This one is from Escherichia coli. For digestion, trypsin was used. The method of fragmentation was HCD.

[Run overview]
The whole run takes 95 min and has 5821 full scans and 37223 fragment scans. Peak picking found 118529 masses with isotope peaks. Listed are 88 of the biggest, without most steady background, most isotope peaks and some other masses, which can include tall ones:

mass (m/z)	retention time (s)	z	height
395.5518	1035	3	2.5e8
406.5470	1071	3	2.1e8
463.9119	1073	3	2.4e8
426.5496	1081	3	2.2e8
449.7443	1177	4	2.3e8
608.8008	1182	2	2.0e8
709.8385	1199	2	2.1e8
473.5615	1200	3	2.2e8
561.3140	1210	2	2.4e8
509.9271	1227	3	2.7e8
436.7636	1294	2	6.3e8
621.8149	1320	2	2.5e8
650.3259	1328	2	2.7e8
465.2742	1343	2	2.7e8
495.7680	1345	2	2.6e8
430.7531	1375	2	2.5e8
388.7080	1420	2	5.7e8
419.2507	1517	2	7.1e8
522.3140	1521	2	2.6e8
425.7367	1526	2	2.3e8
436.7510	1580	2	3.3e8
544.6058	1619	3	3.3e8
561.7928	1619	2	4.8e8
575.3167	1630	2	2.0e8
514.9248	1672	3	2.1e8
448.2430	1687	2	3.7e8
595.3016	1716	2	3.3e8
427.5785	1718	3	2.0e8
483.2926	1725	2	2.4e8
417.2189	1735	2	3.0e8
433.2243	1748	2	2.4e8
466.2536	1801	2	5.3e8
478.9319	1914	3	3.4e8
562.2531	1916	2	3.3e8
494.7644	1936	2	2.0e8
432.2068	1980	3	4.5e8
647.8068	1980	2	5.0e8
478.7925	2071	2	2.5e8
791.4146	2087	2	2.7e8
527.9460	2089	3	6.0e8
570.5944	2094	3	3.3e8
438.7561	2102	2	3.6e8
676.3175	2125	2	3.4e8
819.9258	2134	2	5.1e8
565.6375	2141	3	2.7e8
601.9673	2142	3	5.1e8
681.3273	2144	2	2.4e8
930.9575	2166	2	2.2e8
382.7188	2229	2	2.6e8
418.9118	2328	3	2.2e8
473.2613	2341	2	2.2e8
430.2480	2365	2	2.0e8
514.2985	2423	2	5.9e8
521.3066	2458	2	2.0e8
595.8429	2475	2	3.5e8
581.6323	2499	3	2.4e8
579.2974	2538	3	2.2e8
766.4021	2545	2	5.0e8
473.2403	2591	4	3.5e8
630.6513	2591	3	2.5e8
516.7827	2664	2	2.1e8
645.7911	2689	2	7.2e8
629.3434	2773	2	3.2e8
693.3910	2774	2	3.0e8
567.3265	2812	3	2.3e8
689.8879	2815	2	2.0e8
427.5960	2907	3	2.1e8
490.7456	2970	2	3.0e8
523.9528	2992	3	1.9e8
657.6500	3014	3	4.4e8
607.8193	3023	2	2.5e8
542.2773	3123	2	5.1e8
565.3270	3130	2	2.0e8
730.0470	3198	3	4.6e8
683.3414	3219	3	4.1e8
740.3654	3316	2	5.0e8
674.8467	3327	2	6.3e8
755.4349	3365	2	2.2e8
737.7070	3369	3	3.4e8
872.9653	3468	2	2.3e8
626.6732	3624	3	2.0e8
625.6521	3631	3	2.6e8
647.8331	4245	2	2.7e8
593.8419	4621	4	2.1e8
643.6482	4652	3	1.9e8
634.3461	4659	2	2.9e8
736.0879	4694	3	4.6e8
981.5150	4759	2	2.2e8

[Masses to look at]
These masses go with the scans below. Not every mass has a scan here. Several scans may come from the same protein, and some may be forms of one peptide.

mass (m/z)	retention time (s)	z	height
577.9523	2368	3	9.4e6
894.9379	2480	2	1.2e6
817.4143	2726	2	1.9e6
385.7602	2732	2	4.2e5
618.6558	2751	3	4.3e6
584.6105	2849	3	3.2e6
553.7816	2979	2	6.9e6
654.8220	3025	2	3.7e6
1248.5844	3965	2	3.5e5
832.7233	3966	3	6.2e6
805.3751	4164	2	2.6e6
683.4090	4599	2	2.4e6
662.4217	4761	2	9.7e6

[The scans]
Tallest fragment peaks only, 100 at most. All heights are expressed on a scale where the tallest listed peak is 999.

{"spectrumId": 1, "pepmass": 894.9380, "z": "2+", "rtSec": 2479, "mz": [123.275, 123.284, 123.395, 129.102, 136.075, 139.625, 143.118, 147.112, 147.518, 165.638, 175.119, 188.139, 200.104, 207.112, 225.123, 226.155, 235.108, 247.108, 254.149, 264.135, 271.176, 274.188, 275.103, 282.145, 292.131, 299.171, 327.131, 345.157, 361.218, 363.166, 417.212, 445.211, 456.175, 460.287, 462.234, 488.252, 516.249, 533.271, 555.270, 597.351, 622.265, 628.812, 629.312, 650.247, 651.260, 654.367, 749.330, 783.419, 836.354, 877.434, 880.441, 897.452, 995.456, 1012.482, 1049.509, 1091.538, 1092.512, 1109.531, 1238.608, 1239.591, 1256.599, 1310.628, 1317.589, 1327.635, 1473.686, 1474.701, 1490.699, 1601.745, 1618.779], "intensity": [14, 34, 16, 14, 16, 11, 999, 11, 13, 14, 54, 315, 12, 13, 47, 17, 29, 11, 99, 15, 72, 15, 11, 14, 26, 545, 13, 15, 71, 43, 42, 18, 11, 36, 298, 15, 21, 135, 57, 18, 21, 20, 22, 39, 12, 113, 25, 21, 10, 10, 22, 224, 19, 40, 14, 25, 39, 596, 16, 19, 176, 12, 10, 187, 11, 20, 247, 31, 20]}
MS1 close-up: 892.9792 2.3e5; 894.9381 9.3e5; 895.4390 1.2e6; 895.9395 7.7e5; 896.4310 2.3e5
Proposed sequence: [Carbamidomethyl]-IQYAFPDNEGHVSVR, more likely than not, 70%
Source protein: DNA damage-inducible protein I (dinI, P0ABR3), if the peptide is right
Assignments: 175.119 = y1, 274.188 = y2, 361.218 = y3, 460.287 = y4, 597.351 = y5, 654.367 = y6, 897.452 = y8, 1012.482 = y9, 1109.531 = y10, 555.270 = y10++, 1256.599 = y11, 1327.635 = y12, 1490.699 = y13, 299.171 = b2, 462.234 = b3, 533.271 = b4, 995.456 = y9-NH3, 1092.512 = y10-NH3, 1473.686 = y13-NH3, 1601.745 = y14-NH3, 282.145 = b2-NH3, 445.211 = b3-NH3, 516.249 = b4-NH3, 143.118 = a1, 271.176 = a2, 207.112 = int. YA-CO, 235.108 = int. YA, 264.135 = int. QY-CO, 292.131 = int. QY, 327.131 = int. PDN, 363.166 = int. QYA, 456.175 = int. PDNE, 136.075 = Y immonium

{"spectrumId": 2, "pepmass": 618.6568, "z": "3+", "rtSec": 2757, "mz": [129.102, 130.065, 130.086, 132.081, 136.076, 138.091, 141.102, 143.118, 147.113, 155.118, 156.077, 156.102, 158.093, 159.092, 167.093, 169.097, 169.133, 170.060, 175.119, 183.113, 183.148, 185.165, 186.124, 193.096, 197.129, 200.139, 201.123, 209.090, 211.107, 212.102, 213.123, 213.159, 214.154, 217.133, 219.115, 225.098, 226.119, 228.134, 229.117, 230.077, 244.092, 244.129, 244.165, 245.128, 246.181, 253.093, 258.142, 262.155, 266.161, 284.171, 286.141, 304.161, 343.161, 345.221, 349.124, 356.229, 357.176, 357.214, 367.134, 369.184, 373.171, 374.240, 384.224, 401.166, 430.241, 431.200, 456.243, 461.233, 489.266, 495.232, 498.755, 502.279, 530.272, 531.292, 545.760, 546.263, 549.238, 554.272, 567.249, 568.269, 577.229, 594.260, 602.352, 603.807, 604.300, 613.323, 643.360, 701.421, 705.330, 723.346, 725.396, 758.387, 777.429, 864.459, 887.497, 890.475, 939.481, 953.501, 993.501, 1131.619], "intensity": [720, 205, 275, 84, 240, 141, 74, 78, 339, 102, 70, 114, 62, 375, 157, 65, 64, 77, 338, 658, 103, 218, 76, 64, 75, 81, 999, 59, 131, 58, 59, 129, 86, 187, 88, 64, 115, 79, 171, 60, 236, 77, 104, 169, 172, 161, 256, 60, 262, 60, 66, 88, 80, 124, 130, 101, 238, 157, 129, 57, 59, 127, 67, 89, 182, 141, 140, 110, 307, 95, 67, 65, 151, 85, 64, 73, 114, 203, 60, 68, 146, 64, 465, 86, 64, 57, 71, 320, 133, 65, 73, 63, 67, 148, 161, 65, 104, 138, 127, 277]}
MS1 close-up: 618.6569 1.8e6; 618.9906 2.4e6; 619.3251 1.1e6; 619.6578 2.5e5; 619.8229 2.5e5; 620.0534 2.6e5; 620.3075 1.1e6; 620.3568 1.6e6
Proposed sequence: EVNDHKPFWVIDQVK, almost certain, 99%
Source protein: UDP-N-acetyl-D-mannosamine dehydrogenase (wecC, P67066)
Assignments: 147.113 = y1, 246.181 = y2, 374.240 = y3, 489.266 = y4, 602.352 = y5, 701.421 = y6, 887.497 = y7, 1131.619 = y9, 229.117 = b2, 343.161 = b3, 723.346 = b6, 129.102 = y1-H2O, 130.086 = y1-NH3, 356.229 = y3-H2O, 357.214 = y3-NH3, 211.107 = b2-H2O, 705.330 = b6-H2O, 568.269 = b9-H2O++, 201.123 = a2, 357.176 = int. IDQ, 367.134 = int. NDH, 456.243 = int. VIDQ, 495.232 = int. NDHK, 530.272 = int. PFWV, 643.360 = int. PFWVI, 758.387 = int. PFWVID, 159.092 = W immonium

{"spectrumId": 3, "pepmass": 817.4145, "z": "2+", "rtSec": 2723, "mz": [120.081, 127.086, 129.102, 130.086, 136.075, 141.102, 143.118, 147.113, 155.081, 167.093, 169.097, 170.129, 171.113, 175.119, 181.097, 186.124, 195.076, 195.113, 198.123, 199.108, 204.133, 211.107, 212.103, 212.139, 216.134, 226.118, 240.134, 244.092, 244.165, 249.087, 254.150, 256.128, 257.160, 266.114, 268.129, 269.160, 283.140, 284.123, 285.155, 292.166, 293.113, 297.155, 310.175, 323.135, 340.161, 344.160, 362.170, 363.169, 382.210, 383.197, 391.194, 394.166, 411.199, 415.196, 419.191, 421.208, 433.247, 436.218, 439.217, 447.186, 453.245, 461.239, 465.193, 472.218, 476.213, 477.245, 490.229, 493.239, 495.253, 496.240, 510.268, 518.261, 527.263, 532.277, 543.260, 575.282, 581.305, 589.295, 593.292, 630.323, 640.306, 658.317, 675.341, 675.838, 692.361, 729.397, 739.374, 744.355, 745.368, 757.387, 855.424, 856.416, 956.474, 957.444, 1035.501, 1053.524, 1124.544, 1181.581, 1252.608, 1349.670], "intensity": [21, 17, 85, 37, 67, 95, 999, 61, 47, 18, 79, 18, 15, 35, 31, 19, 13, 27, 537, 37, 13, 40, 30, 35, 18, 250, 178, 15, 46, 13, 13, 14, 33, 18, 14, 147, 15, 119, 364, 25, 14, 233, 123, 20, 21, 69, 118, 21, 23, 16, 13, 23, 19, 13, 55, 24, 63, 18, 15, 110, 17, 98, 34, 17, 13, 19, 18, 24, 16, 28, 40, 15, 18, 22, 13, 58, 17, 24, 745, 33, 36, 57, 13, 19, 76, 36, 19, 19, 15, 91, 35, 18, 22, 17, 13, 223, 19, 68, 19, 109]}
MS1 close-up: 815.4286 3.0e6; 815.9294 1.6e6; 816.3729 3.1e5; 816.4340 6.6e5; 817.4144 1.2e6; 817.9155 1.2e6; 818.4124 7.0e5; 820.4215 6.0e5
Proposed sequence: [Carbamidomethyl]-INPAGAPTYVPGEYK, highly likely, 85%
Source protein: Trigger factor (tig, P0A851)
Assignments: 147.113 = y1, 310.175 = y2, 439.217 = y3, 496.240 = y4, 593.292 = y5, 692.361 = y6, 855.424 = y7, 956.474 = y8, 1053.524 = y9, 527.263 = y9++, 1181.581 = y11, 1252.608 = y12, 1349.670 = y13, 675.341 = y13++, 171.113 = b1, 285.155 = b2, 382.210 = b3, 453.245 = b4, 510.268 = b5, 581.305 = b6, 129.102 = y1-H2O, 130.086 = y1-NH3, 292.166 = y2-H2O, 421.208 = y3-H2O, 575.282 = y5-H2O, 518.261 = y9-H2O++, 268.129 = b2-NH3, 436.218 = b4-NH3, 493.239 = b5-NH3, 143.118 = a1, 257.160 = a2, 127.086 = int. PG-CO, 141.102 = int. PA-CO, 155.081 = int. PG, 169.097 = int. PA, 181.097 = int. PT-H2O, 199.108 = int. PT, 212.103 = int. NP, 226.118 = int. PAG, 254.150 = int. VPG, 266.114 = int. PGE-H2O, 283.140 = int. NPA, 284.123 = int. PGE, 293.113 = int. EY, 297.155 = int. PAGA, 340.161 = int. NPAG, 344.160 = int. PTY-H2O, 362.170 = int. PTY, 447.186 = int. PGEY, 461.239 = int. PTYV, 495.253 = int. PAGAPT, 136.075 = Y immonium, 675.838 = y13++ M+1

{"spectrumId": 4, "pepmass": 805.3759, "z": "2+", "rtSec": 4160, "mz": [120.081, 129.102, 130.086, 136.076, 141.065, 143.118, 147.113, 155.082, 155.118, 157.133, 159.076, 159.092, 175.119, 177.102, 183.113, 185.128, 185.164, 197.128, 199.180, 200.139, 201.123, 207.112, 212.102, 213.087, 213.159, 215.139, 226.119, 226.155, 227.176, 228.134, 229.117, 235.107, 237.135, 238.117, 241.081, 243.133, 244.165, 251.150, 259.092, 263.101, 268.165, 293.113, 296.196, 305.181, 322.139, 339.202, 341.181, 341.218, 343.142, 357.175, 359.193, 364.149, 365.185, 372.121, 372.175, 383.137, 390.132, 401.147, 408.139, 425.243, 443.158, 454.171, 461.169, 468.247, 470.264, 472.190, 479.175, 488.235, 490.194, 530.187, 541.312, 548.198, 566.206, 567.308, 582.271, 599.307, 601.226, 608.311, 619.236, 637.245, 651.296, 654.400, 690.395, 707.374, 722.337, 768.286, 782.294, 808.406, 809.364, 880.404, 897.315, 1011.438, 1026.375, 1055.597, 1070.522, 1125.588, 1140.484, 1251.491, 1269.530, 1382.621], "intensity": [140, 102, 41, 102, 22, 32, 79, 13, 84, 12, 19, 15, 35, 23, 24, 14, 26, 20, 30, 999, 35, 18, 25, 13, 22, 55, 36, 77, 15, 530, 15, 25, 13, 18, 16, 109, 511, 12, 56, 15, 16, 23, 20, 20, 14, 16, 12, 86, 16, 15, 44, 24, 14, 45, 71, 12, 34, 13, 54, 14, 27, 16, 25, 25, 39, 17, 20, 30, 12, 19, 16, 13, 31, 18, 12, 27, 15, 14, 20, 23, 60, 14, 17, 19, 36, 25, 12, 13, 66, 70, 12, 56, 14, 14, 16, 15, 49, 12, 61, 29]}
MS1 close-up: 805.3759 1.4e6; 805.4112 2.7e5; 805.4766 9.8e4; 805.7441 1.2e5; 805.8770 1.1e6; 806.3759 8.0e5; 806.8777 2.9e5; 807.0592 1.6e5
Proposed sequence: [Carbamidomethyl]-GLIEEMASAYEDPK, more likely than not, 70%
Source protein: Trigger factor (tig, P0A851), if the peptide is right
Assignments: 147.113 = y1, 244.165 = y2, 359.193 = y3, 488.235 = y4, 651.296 = y5, 722.337 = y6, 809.364 = y7, 880.404 = y8, 1011.438 = y9, 1140.484 = y10, 1269.530 = y11, 1382.621 = y12, 228.134 = b2, 341.218 = b3, 470.264 = b4, 599.307 = b5, 129.102 = y1-H2O, 130.086 = y1-NH3, 226.155 = y2-H2O, 341.181 = y3-H2O, 200.139 = a2, 141.065 = int. AS-H2O, 159.076 = int. AS, 199.180 = int. LI-CO, 207.112 = int. AY-CO, 213.087 = int. DP, 215.139 = int. IE-CO, 227.176 = int. LI, 235.107 = int. AY, 241.081 = int. EE-H2O, 243.133 = int. IE, 259.092 = int. EE, 293.113 = int. YE, 322.139 = int. SAY, 364.149 = int. AYE, 372.121 = int. EEM-H2O, 372.175 = int. IEE, 390.132 = int. EEM, 408.139 = int. YED, 461.169 = int. EEMA, 479.175 = int. AYED, 136.076 = Y immonium

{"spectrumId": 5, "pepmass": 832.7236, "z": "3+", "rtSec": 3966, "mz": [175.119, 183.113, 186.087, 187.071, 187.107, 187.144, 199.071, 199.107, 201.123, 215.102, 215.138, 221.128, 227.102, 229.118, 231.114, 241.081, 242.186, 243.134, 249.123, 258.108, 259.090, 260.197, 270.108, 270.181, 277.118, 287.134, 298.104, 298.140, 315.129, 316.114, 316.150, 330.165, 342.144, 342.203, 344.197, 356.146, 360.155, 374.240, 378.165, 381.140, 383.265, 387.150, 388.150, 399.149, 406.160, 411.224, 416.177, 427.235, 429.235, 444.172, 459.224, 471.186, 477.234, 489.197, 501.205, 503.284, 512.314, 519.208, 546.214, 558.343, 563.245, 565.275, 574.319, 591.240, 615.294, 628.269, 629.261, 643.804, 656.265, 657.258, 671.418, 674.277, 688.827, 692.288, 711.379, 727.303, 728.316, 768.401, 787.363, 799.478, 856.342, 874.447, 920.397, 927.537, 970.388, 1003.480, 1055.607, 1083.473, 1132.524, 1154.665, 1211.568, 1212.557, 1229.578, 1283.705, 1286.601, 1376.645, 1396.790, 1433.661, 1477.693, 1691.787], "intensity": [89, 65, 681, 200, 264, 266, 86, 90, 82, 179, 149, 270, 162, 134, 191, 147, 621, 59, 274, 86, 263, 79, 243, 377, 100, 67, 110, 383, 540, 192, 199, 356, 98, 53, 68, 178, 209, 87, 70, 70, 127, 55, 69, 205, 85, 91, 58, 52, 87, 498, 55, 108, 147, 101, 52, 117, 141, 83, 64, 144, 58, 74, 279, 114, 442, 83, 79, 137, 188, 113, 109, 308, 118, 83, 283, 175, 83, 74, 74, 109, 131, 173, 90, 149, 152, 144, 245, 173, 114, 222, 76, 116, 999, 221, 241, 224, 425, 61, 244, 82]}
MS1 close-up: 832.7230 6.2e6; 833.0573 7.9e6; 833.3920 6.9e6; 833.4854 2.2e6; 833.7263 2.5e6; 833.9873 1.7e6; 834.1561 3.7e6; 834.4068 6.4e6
Proposed sequence: [Carbamidomethyl]-AGEEFTIDVTFPEEYHAENLK, more likely than not, 75%
Source protein: Trigger factor (tig, P0A851), if the peptide is right
Assignments: 260.197 = y2, 374.240 = y3, 503.284 = y4, 574.319 = y5, 711.379 = y6, 874.447 = y7, 1003.480 = y8, 1132.524 = y9, 1229.578 = y10, 615.294 = y10++, 1376.645 = y11, 688.827 = y11++, 1477.693 = y12, 1691.787 = y14, 186.087 = b2, 315.129 = b3, 444.172 = b4, 591.240 = b5, 692.288 = b6, 920.397 = b8, 242.186 = y2-H2O, 1211.568 = y10-H2O, 1212.557 = y10-NH3, 674.277 = b6-H2O, 787.363 = b7-H2O, 287.134 = a3, 416.177 = a4, 563.245 = a5, 298.104 = int. GEE-H2O, 298.140 = int. DVT-H2O, 316.114 = int. GEE, 316.150 = int. DVT, 330.165 = int. TID, 356.146 = int. PEE, 360.155 = int. EFT-H2O, 378.165 = int. EFT, 388.150 = int. EEF-H2O, 406.160 = int. EEF, 429.235 = int. TIDV, 477.234 = int. FTID, 501.205 = int. EYHA, 519.208 = int. PEEY, 656.265 = int. PEEYH, 727.303 = int. PEEYHA

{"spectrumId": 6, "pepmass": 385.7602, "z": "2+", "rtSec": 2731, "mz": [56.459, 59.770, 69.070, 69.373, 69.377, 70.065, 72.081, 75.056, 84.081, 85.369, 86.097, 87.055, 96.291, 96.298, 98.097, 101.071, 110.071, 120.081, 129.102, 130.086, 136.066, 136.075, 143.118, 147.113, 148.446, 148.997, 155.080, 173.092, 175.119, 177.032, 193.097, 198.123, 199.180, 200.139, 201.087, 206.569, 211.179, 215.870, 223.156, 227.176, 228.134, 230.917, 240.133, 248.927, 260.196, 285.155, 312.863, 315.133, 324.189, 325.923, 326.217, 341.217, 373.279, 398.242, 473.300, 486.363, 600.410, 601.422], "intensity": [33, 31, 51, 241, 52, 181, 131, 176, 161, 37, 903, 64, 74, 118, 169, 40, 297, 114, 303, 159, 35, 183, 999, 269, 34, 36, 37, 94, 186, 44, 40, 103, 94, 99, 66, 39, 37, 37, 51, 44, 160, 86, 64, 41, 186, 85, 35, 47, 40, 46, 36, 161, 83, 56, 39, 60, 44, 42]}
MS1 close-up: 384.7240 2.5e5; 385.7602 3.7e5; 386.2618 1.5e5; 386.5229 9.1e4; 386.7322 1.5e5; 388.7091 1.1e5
Proposed sequence: GLGVALLK, more likely than not, 75%
Source protein: GNAT family N-acetyltransferase (Z4777, A0A9Q6Z6A9), if the peptide is right
Assignments: 147.113 = y1, 260.196 = y2, 373.279 = y3, 600.410 = y6, 228.134 = b3, 398.242 = b5, 129.102 = y1-H2O, 130.086 = y1-NH3, 143.118 = a2, 200.139 = a3, 199.180 = int. LL-CO, 227.176 = int. LL, 341.217 = int. LGVA, 72.081 = V immonium, 84.081 = K-NH3 immonium, 86.097 = L/I immonium

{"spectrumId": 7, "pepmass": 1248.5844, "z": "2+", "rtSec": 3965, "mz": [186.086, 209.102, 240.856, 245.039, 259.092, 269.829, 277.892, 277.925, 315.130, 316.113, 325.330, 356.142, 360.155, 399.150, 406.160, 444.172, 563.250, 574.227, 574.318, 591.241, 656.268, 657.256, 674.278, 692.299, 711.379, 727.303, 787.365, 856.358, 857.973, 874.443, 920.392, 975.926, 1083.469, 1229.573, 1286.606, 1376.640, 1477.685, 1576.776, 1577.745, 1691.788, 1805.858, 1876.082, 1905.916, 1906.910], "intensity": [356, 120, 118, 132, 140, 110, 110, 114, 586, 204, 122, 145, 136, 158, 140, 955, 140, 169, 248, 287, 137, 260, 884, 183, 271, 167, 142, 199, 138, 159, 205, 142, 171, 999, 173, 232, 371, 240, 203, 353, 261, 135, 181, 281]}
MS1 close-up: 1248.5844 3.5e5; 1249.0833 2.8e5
Proposed sequence: [Carbamidomethyl]-AGEEFTIDVTFPEEYHAENLK, more likely than not, 75%
Source protein: Trigger factor (tig, P0A851), if the peptide is right
Assignments: 574.318 = y5, 711.379 = y6, 874.443 = y7, 1229.573 = y10, 1376.640 = y11, 1477.685 = y12, 1576.776 = y13, 1691.788 = y14, 1905.916 = y16, 186.086 = b2, 315.130 = b3, 444.172 = b4, 591.241 = b5, 692.299 = b6, 920.392 = b8, 674.278 = b6-H2O, 787.365 = b7-H2O, 209.102 = int. HA, 259.092 = int. EE, 316.113 = int. GEE, 356.142 = int. PEE, 406.160 = int. EEF, 656.268 = int. PEEYH, 727.303 = int. PEEYHA, 1906.910 = y16 M+1

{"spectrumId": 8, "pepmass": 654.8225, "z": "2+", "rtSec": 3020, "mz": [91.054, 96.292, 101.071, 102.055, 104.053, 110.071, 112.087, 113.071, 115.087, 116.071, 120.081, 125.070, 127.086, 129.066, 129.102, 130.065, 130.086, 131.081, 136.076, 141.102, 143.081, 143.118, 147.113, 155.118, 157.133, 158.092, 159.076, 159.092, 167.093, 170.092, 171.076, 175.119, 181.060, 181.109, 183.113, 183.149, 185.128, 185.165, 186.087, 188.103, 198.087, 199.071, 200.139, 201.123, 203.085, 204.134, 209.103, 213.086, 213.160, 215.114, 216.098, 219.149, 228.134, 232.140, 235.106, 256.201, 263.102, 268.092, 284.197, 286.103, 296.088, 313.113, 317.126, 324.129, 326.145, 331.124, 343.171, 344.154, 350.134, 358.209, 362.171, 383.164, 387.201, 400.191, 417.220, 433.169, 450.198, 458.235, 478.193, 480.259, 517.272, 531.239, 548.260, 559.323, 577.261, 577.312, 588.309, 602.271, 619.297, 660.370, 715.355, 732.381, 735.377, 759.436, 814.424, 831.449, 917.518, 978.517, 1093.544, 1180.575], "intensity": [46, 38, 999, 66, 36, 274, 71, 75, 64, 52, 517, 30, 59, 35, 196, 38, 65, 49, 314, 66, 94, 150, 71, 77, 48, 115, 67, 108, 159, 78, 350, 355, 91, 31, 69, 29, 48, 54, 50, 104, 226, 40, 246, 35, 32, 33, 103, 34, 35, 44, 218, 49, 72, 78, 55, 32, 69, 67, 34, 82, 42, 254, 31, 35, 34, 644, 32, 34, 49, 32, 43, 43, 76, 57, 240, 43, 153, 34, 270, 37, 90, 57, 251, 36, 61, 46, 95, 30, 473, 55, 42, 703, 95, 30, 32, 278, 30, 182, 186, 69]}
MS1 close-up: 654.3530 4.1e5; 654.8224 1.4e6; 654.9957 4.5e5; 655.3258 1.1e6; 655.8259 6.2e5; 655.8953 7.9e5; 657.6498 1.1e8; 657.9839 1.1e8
Proposed sequence: [Carbamidomethyl]-ASDFVLAMGQGR, highly likely, 90%
Source protein: Trigger factor (tig, P0A851)
Assignments: 175.119 = y1, 232.140 = y2, 417.220 = y4, 548.260 = y5, 619.297 = y6, 732.381 = y7, 831.449 = y8, 978.517 = y9, 1093.544 = y10, 1180.575 = y11, 129.066 = b1, 216.098 = b2, 331.124 = b3, 478.193 = b4, 577.261 = b5, 158.092 = y1-NH3, 215.114 = y2-NH3, 343.171 = y3-NH3, 400.191 = y4-NH3, 531.239 = y5-NH3, 602.271 = y6-NH3, 715.355 = y7-NH3, 814.424 = y8-NH3, 198.087 = b2-H2O, 313.113 = b3-H2O, 101.071 = a1, 188.103 = a2, 450.198 = a4, 157.133 = int. LA-CO, 185.128 = int. LA, 185.165 = int. VL-CO, 186.087 = int. GQ, 203.085 = int. AM, 213.160 = int. VL, 235.106 = int. DF-CO, 263.102 = int. DF, 284.197 = int. VLA, 317.126 = int. MGQ, 350.134 = int. SDF, 362.171 = int. DFV, 104.053 = M immonium, 112.087 = R-NH3 immonium, 120.081 = F immonium

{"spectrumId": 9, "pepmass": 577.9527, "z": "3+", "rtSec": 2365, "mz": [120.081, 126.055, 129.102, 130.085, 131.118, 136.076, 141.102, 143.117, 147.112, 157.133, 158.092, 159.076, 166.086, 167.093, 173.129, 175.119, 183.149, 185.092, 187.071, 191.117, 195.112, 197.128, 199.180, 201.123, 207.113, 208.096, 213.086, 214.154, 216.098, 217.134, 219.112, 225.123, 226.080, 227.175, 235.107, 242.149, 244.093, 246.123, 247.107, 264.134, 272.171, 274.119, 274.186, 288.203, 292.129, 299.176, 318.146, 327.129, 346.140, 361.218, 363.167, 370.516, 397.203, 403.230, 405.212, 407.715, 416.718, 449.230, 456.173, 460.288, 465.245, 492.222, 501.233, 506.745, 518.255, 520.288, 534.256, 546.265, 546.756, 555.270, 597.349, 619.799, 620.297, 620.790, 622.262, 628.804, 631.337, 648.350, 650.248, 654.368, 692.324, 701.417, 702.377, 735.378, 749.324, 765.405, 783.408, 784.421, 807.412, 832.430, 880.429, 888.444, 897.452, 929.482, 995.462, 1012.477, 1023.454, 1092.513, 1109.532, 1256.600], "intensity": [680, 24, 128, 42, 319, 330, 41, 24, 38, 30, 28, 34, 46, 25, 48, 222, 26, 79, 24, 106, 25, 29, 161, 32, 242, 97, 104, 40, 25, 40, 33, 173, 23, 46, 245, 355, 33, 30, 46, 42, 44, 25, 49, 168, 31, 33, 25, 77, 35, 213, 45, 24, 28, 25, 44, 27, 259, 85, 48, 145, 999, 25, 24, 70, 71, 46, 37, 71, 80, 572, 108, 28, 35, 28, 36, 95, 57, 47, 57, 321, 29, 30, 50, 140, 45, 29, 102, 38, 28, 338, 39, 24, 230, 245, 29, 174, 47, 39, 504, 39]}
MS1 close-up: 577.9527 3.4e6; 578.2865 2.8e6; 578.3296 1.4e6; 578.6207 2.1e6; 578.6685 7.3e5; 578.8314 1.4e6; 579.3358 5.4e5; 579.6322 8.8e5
Proposed sequence: IQYAFPDNEGHVSVR, almost certain, 99%
Source protein: DNA damage-inducible protein I (dinI, P0ABR3)
Assignments: 175.119 = y1, 274.186 = y2, 361.218 = y3, 460.288 = y4, 597.349 = y5, 299.176 = y5++, 654.368 = y6, 783.408 = y7, 897.452 = y8, 449.230 = y8++, 1012.477 = y9, 506.745 = y9++, 1109.532 = y10, 555.270 = y10++, 1256.600 = y11, 628.804 = y11++, 242.149 = b2, 405.212 = b3, 158.092 = y1-NH3, 765.405 = y7-H2O, 880.429 = y8-NH3, 1092.513 = y10-NH3, 546.265 = y10-H2O++, 546.756 = y10-NH3++, 619.799 = y11-H2O++, 620.297 = y11-NH3++, 225.123 = b2-NH3, 214.154 = a2, 159.076 = int. EG-CO, 185.092 = int. PD-CO, 187.071 = int. EG, 191.117 = int. AF-CO, 207.113 = int. YA-CO, 213.086 = int. PD, 216.098 = int. NE-CO, 219.112 = int. AF, 226.080 = int. NE-H2O, 235.107 = int. YA, 244.093 = int. NE, 264.134 = int. QY-CO, 292.129 = int. QY, 327.129 = int. PDN, 363.167 = int. QYA, 456.173 = int. PDNE, 650.248 = int. PDNEGH, 120.081 = F immonium, 136.076 = Y immonium

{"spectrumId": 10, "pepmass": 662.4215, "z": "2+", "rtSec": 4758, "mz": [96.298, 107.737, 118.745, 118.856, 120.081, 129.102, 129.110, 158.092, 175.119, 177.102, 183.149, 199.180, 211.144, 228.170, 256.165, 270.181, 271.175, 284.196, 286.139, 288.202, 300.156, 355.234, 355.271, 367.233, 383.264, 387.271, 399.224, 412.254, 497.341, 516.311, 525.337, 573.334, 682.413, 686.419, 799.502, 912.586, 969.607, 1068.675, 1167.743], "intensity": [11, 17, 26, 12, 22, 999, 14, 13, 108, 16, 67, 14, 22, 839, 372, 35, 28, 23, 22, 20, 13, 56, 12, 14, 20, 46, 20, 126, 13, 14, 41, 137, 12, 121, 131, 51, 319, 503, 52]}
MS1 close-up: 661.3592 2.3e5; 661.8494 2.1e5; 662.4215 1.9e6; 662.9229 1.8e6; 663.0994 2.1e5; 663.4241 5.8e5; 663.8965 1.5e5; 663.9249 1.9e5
Proposed sequence: [Carbamidomethyl]-VVVGLLLGEVIR, highly likely, 85%
Source protein: Trigger factor (tig, P0A851)
Assignments: 175.119 = y1, 288.202 = y2, 387.271 = y3, 516.311 = y4, 573.334 = y5, 686.419 = y6, 799.502 = y7, 912.586 = y8, 969.607 = y9, 1068.675 = y10, 1167.743 = y11, 256.165 = b2, 355.234 = b3, 412.254 = b4, 525.337 = b5, 158.092 = y1-NH3, 271.175 = y2-NH3, 129.102 = a1, 228.170 = a2, 497.341 = a5, 270.181 = int. VGL, 284.196 = int. GLL, 286.139 = int. GEV, 300.156 = int. LGE, 383.264 = int. VGLL, 399.224 = int. LGEV

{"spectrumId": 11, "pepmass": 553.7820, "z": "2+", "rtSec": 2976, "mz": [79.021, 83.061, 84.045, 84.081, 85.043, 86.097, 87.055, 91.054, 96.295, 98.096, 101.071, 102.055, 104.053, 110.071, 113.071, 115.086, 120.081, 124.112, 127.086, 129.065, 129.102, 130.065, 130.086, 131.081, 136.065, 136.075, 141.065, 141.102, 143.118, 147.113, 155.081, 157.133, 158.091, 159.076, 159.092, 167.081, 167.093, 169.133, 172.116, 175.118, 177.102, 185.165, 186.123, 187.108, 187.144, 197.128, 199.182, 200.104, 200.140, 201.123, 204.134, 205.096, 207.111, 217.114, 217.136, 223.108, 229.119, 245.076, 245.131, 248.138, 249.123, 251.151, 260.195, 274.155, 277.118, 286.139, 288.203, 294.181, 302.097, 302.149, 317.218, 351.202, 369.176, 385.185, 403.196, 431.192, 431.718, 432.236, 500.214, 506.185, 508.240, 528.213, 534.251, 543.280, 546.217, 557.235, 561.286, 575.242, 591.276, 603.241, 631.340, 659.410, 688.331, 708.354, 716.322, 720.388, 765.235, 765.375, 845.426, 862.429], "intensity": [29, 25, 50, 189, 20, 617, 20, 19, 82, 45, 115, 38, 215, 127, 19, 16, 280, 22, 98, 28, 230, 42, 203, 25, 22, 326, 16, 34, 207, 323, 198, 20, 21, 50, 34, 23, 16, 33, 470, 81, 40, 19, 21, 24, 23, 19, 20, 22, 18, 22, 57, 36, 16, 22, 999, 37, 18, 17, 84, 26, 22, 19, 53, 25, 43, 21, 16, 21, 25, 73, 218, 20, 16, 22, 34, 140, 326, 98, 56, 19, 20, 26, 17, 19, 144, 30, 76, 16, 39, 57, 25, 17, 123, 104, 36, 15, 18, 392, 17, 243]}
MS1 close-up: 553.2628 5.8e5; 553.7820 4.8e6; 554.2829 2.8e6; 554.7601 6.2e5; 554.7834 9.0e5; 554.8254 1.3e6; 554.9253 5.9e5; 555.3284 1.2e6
Proposed sequence: MIPGFEDGIK, almost certain, 99%
Source protein: Trigger factor (tig, P0A851)
Assignments: 147.113 = y1, 260.195 = y2, 317.218 = y3, 561.286 = y5, 708.354 = y6, 765.375 = y7, 862.429 = y8, 431.718 = y8++, 245.131 = b2, 129.102 = y1-H2O, 130.086 = y1-NH3, 543.280 = y5-H2O, 217.136 = a2, 127.086 = int. PG-CO, 155.081 = int. PG, 177.102 = int. GF-CO, 205.096 = int. GF, 245.076 = int. ED, 249.123 = int. FE-CO, 277.118 = int. FE, 286.139 = int. DGI, 302.097 = int. EDG, 302.149 = int. PGF, 431.192 = int. PGFE, 546.217 = int. PGFED, 603.241 = int. PGFEDG, 84.045 = E-H2O immonium, 84.081 = K-NH3 immonium, 86.097 = L/I immonium, 102.055 = E immonium, 104.053 = M immonium, 120.081 = F immonium

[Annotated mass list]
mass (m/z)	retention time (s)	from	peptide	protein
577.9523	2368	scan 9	IQYAFPDNEGHVSVR	dinI
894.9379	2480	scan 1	[Carbamidomethyl]-IQYAFPDNEGHVSVR (uncertain)	dinI, if the peptide is right
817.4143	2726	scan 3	[Carbamidomethyl]-INPAGAPTYVPGEYK	tig
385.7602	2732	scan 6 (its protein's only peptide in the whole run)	GLGVALLK (uncertain)	GNAT family N-acetyltransferase (A0A9Q6Z6A9), if the peptide is right (rests on one peptide)
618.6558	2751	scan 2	EVNDHKPFWVIDQVK	wecC
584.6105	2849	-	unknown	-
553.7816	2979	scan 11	MIPGFEDGIK	tig
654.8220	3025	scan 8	[Carbamidomethyl]-ASDFVLAMGQGR	tig
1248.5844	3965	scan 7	[Carbamidomethyl]-AGEEFTIDVTFPEEYHAENLK (uncertain)	tig, if the peptide is right
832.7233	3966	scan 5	[Carbamidomethyl]-AGEEFTIDVTFPEEYHAENLK (uncertain)	tig, if the peptide is right
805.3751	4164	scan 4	[Carbamidomethyl]-GLIEEMASAYEDPK (uncertain)	tig, if the peptide is right
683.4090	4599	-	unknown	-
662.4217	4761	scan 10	[Carbamidomethyl]-VVVGLLLGEVIR	tig

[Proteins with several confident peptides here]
- Scans 3, 8, 10 and 11: 4 peptides of Trigger factor (tig, P0A851). These scans cover residues 84-98, 182-203 and 345-356 of its 432 residues. Scans 4, 5 and 7 may belong here too.